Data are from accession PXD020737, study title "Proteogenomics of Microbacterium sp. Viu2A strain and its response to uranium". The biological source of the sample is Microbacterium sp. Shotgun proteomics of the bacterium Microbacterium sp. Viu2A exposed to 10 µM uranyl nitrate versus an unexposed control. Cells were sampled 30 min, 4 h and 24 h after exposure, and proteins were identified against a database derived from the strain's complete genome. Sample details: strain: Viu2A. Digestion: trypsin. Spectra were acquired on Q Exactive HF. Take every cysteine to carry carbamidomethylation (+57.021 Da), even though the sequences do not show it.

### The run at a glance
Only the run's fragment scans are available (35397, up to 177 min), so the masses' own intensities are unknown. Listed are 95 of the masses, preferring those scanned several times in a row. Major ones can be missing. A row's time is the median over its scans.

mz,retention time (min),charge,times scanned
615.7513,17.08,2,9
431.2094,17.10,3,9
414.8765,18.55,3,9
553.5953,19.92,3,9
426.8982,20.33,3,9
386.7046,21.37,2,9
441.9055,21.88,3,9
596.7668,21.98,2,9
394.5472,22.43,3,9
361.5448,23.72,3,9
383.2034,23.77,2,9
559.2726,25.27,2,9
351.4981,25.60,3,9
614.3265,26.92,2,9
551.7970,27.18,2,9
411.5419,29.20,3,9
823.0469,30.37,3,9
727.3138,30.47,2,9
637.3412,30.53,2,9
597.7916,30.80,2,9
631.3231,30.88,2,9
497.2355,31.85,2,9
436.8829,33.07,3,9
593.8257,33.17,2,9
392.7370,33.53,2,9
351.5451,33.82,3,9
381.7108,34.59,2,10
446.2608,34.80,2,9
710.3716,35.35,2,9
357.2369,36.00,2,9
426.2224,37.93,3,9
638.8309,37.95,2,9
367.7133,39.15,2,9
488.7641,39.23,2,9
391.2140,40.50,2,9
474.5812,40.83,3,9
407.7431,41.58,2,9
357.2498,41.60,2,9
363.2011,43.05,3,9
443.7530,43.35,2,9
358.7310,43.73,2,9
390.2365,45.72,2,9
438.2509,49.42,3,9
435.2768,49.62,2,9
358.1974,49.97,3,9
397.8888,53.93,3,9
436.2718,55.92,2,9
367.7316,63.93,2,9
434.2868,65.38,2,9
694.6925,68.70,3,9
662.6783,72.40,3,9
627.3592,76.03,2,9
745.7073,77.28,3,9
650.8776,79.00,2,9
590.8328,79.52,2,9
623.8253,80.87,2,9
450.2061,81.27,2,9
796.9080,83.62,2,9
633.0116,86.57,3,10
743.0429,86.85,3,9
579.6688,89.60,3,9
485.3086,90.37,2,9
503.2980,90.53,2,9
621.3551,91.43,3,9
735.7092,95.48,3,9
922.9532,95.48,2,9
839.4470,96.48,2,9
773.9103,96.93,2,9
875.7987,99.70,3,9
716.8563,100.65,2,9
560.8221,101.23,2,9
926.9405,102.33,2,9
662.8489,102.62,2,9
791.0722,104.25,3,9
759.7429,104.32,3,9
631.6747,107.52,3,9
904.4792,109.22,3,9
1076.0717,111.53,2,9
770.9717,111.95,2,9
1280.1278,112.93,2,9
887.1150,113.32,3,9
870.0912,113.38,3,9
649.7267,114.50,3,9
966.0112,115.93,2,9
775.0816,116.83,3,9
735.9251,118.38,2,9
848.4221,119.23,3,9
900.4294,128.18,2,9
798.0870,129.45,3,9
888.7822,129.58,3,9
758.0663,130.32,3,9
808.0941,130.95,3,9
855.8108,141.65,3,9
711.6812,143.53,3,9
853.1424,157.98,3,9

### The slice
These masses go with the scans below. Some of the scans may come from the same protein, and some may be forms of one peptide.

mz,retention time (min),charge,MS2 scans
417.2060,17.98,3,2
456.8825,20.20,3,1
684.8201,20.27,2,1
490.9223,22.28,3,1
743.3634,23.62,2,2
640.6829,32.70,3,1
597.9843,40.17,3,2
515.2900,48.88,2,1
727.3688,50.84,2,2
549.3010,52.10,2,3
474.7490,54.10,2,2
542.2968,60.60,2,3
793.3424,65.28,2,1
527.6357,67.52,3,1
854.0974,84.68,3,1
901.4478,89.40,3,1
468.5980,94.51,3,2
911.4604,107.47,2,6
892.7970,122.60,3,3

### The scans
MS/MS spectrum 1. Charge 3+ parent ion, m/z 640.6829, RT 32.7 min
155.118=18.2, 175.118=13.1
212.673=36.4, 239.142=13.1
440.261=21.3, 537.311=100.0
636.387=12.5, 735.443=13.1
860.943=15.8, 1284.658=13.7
Peaks accounted for:
175.118 y1 +R
440.261 y4 +PAP
537.311 y5 +P
636.387 y6 +V
735.443 y7 +V
860.943 y17++
1284.658 b13
Assignment: KAAAAVDRDGETVVPPAPR [90%]

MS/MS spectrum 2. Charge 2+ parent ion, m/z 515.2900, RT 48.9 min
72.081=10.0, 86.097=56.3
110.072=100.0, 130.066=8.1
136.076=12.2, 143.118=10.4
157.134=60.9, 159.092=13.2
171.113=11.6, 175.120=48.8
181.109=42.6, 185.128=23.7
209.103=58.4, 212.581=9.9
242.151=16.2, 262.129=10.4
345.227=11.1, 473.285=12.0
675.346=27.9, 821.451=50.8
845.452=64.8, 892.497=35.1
Peaks accounted for:
175.120 y1 +R
473.285 y4 +AVQ
675.346 y6 +SD
845.452 y8 +GL
185.128 b2 +AL
242.151 b3 +G
157.134 a2
143.118 int LG-CO
171.113 int LG
72.081 V immonium
86.097 L/I immonium
Assignment: ALGLSDAVQR [99%]

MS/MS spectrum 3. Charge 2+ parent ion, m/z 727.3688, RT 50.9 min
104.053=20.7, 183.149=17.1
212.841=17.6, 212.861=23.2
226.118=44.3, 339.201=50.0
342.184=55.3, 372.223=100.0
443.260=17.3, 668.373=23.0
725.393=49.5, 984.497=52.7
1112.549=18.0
Peaks accounted for:
372.223 y3 +PQK
443.260 y4 +A
668.373 y6 +PQ
725.393 y7 +G
984.497 y9 +MQ
1112.549 y10 +Q
342.184 b3 +MPL
226.118 int PQ
339.201 int PLQ
104.053 M immonium
Assignment: MPLQMQGPQAPQK [99%]

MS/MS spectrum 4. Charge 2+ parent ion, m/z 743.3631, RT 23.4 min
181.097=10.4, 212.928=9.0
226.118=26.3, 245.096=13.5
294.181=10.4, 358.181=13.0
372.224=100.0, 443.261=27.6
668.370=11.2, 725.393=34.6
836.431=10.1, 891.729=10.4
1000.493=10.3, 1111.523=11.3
Compared with scan 3, the neutral mass is about 31.99 Da heavier. Recurring here: scan 3's y3, y4, y6 and y7.
Peaks accounted for:
372.224 y3 +PQK
443.261 y4 +A
668.370 y6 +PQ
725.393 y7 +G
1000.493 y9 +M[Oxidation]Q
245.096 b2 +M[Oxidation]P
358.181 b3 +L
836.431 y8-NH3
1111.523 y10-NH3
181.097 b2-CH4SO
294.181 b3-CH4SO
226.118 int PQ
Assignment: M[Oxidation]PLQM[Oxidation]QGPQAPQK [99%]

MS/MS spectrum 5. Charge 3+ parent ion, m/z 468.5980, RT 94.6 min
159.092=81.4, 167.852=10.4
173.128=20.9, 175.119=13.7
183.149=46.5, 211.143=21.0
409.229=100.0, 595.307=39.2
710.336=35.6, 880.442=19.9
Peaks accounted for:
175.119 y1 +R
409.229 y3 +PH
595.307 y4 +W
710.336 y5 +D
880.442 y7 +GL
211.143 b2 +LP
183.149 a2
159.092 W immonium
Assignment: LPISLGLDWPHR [99%]

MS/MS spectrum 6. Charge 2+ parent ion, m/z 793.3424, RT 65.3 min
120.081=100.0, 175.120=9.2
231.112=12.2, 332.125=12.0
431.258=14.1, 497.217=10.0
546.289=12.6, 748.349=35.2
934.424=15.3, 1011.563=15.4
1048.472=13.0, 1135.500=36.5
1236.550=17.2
Peaks accounted for:
431.258 y4
546.289 y5 +D
748.349 y7 +SD
934.424 y8 +W
1048.472 y9 +N
1135.500 y10 +S
1236.550 y11 +T
332.125 b3-H2O
120.081 F immonium
Assignment: DSFTSNWSDDGQVK [99%]

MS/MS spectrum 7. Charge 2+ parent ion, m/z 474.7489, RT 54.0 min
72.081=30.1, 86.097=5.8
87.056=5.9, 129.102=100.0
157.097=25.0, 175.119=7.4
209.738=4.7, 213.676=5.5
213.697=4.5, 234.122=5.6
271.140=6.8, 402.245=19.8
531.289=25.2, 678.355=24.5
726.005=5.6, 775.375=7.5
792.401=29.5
Peaks accounted for:
175.119 y1 +R
402.245 y3 +NL
531.289 y4 +E
678.355 y5 +F
792.401 y6 +N
157.097 b2 +GV
271.140 b3 +N
775.375 y6-NH3
129.102 a2
72.081 V immonium
86.097 L/I immonium
87.056 N immonium
Assignment: GVNFENLR [99%]

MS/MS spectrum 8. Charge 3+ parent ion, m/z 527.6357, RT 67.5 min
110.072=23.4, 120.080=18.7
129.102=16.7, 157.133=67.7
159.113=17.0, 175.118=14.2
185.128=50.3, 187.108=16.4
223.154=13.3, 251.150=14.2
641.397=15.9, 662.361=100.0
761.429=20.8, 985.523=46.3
Peaks accounted for:
175.118 y1 +R
662.361 y6
761.429 y7 +V
985.523 y9 +SH
185.128 b2 +LA
157.133 a2
159.113 int VS-CO
187.108 int VS
110.072 H immonium
Assignment: LAAAGLVSHVPYGAVR [90%]

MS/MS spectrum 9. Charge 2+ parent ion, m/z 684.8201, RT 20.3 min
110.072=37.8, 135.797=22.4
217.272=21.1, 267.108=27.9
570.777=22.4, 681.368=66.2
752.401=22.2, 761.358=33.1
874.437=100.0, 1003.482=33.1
Peaks accounted for:
761.358 y7
874.437 y8 +L
1003.482 y9 +E
570.777 y10++ +H
267.108 int HE
110.072 H immonium
Assignment: MPHELSGGEQQR [90%]

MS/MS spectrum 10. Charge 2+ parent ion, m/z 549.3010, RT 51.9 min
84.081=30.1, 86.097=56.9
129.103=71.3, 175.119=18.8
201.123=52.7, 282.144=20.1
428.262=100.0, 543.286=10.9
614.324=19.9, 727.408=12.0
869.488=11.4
Peaks accounted for:
175.119 y1 +R
428.262 y4 +PVG
543.286 y5 +D
614.324 y6 +A
727.408 y7 +L
869.488 y9 +AA
282.144 b3-H2O
201.123 a2
86.097 L/I immonium
Assignment: EVAALADPVGR [99%]

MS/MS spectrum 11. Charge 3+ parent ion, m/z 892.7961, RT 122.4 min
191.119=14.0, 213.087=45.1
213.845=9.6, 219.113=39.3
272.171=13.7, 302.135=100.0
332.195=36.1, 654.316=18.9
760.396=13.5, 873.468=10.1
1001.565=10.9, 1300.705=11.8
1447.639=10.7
Peaks accounted for:
760.396 y7
873.468 y8 +I
1001.565 y9 +K
1300.705 y12 +DAL
219.113 b2 +FA
332.195 b3 +I
191.119 a2
Assignment: FAILDETDSGLDVDALKIVSEGVNR [90%]

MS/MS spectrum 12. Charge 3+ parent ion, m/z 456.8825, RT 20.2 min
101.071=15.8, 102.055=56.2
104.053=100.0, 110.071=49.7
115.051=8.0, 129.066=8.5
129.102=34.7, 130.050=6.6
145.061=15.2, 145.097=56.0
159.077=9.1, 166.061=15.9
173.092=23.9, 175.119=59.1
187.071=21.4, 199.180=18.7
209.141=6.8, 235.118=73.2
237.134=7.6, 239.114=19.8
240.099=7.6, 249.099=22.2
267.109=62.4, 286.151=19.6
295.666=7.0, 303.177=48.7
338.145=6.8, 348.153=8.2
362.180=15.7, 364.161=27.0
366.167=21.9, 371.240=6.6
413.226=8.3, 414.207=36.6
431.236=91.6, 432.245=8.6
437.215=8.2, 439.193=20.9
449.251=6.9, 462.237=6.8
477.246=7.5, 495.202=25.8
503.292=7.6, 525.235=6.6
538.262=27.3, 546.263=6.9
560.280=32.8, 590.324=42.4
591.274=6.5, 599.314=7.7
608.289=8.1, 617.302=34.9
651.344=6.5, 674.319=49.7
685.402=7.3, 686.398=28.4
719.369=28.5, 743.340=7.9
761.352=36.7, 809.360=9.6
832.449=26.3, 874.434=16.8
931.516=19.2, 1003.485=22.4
The same neutral mass as scan 9, at another charge and at about the same time. Shared peaks include that scan's y7, y8 and y9.
Peaks accounted for:
175.119 y1 +R
303.177 y2 +Q
431.236 y3 +Q
560.280 y4 +E
617.302 y5 +G
674.319 y6 +G
761.352 y7 +S
874.434 y8 +L
1003.485 y9 +E
495.202 b4
608.289 b5 +L
809.360 b8 +SGG
286.151 y2-NH3
413.226 y3-H2O
414.207 y3-NH3
743.340 y7-H2O
348.153 b3-H2O
115.051 int GG
145.061 int SG
159.077 int GE-CO
187.071 int GE
235.118 int PH
239.114 int HE-CO
249.099 int HE-H2O
267.109 int HE
364.161 int PHE
477.246 int PHEL
101.071 Q immonium
102.055 E immonium
104.053 M immonium
110.071 H immonium
Assignment: MPHELSGGEQQR [99%]
Likely co-fragmented peptide: TAEHVIESAERK (3+, m/z 457.24): b2 173.092, b4 439.193, y4 503.292, b5 538.262, y5 590.324, b6 651.344, y6 719.369, y7 832.449, y8 931.516

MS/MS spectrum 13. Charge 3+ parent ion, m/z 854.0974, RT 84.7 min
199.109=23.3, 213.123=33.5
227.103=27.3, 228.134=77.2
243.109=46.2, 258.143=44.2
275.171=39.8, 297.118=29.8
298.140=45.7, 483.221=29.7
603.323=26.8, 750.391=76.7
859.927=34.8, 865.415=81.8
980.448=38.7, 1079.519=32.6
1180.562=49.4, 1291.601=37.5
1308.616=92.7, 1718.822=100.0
Peaks accounted for:
275.171 y3 +GAK
603.323 y6 +GRD
750.391 y7 +F
865.415 y8 +D
980.448 y9 +D
1079.519 y10 +V
1180.562 y11 +T
1308.616 y12 +Q
1718.822 y16
859.927 y16++
258.143 b3 +SAV
1291.601 y12-NH3
483.221 b5-NH3
199.109 int TP
227.103 int PE
228.134 int VQ
243.109 int QN
298.140 int PEA
Assignment: SAVQNAGLTPEAIQTVDDFGRDGAK [90%]

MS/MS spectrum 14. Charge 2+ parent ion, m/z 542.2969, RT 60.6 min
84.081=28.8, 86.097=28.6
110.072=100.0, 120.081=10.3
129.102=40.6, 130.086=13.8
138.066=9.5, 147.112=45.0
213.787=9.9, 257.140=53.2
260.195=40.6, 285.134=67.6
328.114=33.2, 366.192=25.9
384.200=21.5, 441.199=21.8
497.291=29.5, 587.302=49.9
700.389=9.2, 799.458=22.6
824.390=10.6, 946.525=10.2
Peaks accounted for:
147.112 y1 +K
260.195 y2 +I
587.302 y5 +PDD
700.389 y6 +L
799.458 y7 +V
946.525 y8 +F
285.134 b2 +HF
384.200 b3 +V
497.291 b4 +L
824.390 b7 +PDD
129.102 y1-H2O
130.086 y1-NH3
366.192 b3-H2O
257.140 a2
328.114 int PDD
441.199 int LPDD
84.081 K-NH3 immonium
86.097 L/I immonium
110.072 H immonium
120.081 F immonium
Assignment: HFVLPDDIK [99%]

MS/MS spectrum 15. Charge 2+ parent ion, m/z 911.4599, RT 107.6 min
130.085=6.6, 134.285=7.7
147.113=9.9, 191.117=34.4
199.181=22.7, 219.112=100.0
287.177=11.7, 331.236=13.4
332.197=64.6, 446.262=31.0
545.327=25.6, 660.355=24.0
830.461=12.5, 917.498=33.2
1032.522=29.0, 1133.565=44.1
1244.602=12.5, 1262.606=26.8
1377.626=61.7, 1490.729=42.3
Peaks accounted for:
147.113 y1 +K
331.236 y3 +AL
446.262 y4 +D
545.327 y5 +V
660.355 y6 +D
830.461 y8 +GL
917.498 y9 +S
1032.522 y10 +D
1133.565 y11 +T
1262.606 y12 +E
1377.626 y13 +D
1490.729 y14 +L
219.112 b2 +FA
332.197 b3 +I
130.085 y1-NH3
1244.602 y12-H2O
191.117 a2
Assignment: FAILDETDSGLDVDALK [99%]

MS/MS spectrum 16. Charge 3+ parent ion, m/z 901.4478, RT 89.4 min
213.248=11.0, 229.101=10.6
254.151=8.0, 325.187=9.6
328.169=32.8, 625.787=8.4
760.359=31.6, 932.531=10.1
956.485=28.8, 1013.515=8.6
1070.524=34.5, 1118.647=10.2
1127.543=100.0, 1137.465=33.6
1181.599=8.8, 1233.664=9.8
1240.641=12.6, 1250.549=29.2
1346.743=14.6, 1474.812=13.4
Peaks accounted for:
760.359 y7
956.485 y9 +PV
1013.515 y10 +G
1070.524 y11 +G
1127.543 y12 +G
1240.641 y13 +L
1137.465 b10
1250.549 b11 +L
625.787 b11++
254.151 int GPV
Assignment: NAAEKTDEYDLIVLGGGPVGENVADR [90%]

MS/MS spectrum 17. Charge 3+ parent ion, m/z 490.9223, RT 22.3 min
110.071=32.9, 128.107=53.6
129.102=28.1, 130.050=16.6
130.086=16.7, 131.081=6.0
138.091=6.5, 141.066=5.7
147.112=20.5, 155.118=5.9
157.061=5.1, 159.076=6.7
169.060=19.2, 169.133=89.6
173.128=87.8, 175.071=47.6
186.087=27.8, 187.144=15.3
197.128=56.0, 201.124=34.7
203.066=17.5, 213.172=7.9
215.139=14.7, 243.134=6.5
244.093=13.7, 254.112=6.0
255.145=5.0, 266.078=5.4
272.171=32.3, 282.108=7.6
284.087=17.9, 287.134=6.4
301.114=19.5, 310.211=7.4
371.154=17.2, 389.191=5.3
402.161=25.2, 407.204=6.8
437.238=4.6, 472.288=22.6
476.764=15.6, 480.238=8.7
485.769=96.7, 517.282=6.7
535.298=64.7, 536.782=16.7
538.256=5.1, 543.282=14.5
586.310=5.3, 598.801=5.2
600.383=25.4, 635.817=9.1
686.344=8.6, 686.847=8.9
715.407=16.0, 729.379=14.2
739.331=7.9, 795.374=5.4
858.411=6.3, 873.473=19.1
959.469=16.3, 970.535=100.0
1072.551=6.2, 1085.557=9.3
Peaks accounted for:
272.171 y2 +PR
472.288 y4 +SL
600.383 y5 +K
715.407 y6 +D
873.473 y8 +GT
437.238 y8++
970.535 y9 +P
485.769 y9++
1085.557 y10 +D
543.282 y10++
635.817 y12++ +GQ
686.344 y13++ +T
201.124 b2 +VT
255.145 y2-NH3
476.764 y9-H2O++
598.801 y11-NH3++
739.331 b8-NH3
173.128 a2
287.134 int TGQ
301.114 int GQD
371.154 int DPGT
402.161 int TGQD
686.847 y13++ M+1
Assignment: VTGQDPGTDKSLPR [99%]
Likely co-fragmented peptide: DSPVLTEGHPGPHK (3+, m/z 490.92): y1 147.112, b2 203.066, y5 535.298, y7 729.379, y9 959.469, y10 1072.551

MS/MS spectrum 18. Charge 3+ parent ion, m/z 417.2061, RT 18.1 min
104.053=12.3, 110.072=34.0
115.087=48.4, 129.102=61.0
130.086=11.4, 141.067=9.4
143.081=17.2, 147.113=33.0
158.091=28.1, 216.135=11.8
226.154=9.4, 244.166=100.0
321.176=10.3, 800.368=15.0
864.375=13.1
Peaks accounted for:
147.113 y1 +K
244.166 y2 +P
143.081 b2 +AA
129.102 y1-H2O
130.086 y1-NH3
226.154 y2-H2O
115.087 a2
104.053 M immonium
Assignment: AAM[Oxidation]SNLRMDPK [55%] / AAMSNLRM[Oxidation]DPK [35%]

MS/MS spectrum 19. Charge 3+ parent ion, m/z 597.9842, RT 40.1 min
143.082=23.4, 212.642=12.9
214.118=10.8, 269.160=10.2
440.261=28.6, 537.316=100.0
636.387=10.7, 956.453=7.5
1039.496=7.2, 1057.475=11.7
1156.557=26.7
Compared with scan 1, the neutral mass is about 128.10 Da lighter. Shared peaks include scan 1's y4, y5 and y6. Moved by the same mass: scan 1's b13 to 1156.557 (b12 here).
Peaks accounted for:
440.261 y4
537.316 y5 +P
269.160 y5++
636.387 y6 +V
143.082 b2 +AA
214.118 b3 +A
956.453 b10
1057.475 b11 +T
1156.557 b12 +V
1039.496 b11-H2O
Assignment: AAAAVDRDGETVVPPAPR [90%]

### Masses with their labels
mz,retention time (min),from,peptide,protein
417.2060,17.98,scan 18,AAM[Oxidation]SNLRMDPK (site uncertain),sufC
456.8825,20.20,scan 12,MPHELSGGEQQR,ftsE
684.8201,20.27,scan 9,MPHELSGGEQQR,ftsE
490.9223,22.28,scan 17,VTGQDPGTDKSLPR,non-specific serine/threonine protein kinase (A0A4Y4B8J4)
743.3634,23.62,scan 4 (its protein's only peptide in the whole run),M[Oxidation]PLQM[Oxidation]QGPQAPQK,Cytochrome bc1 complex cytochrome c subunit (A0AAJ5VDQ2) (rests on one peptide)
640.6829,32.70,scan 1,KAAAAVDRDGETVVPPAPR,ftsE
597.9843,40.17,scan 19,AAAAVDRDGETVVPPAPR,ftsE
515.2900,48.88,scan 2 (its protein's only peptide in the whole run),ALGLSDAVQR,Type III polyketide synthase (A0AAD3X665) (rests on one peptide)
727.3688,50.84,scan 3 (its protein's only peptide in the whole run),MPLQMQGPQAPQK,Cytochrome bc1 complex cytochrome c subunit (A0AAJ5VDQ2) (rests on one peptide)
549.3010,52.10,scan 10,EVAALADPVGR,proA
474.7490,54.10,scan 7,GVNFENLR,hisF
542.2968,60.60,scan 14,HFVLPDDIK,MoxR-like ATPase (A0A4Y4B8H6)
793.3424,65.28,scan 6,DSFTSNWSDDGQVK,NAD(P)/FAD-dependent oxidoreductase (A0AAD3ZX27)
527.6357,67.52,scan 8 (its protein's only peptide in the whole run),LAAAGLVSHVPYGAVR,Metal-dependent transcriptional regulator (A0ACD4B5F3) (rests on one peptide)
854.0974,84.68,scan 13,SAVQNAGLTPEAIQTVDDFGRDGAK,proA
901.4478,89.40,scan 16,NAAEKTDEYDLIVLGGGPVGENVADR,NAD(P)/FAD-dependent oxidoreductase (A0AAD3ZX27)
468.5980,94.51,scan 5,LPISLGLDWPHR,dxr
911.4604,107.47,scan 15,FAILDETDSGLDVDALK,sufC
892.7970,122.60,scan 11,FAILDETDSGLDVDALKIVSEGVNR,sufC

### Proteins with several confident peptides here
- Scans 1, 9, 12 and 19: 3 peptides of Cell division ATP-binding protein FtsE (ftsE, A0A4Y4B7T2, Microbacterium maritypicum). These scans cover residues 135-146 and 277-295 of its 364 residues.
- Scans 6 and 16: 2 peptides of NAD(P)/FAD-dependent oxidoreductase (F6W70_16345, A0AAD3ZX27, Microbacterium maritypicum). These scans cover residues 2-27 and 92-105 of its 478 residues.
- Scans 10 and 13: 2 peptides of Gamma-glutamyl phosphate reductase (proA, A0AAD4A0K4, Microbacterium maritypicum). These scans cover residues 86-96 and 165-189 of its 417 residues.
- Scans 11, 15 and 18: 3 peptides of ABC transporter ATP-binding protein (sufC, A0A4Y4BCS2, Microbacterium maritypicum). These scans cover residues 128-138 and 168-192 of its 256 residues.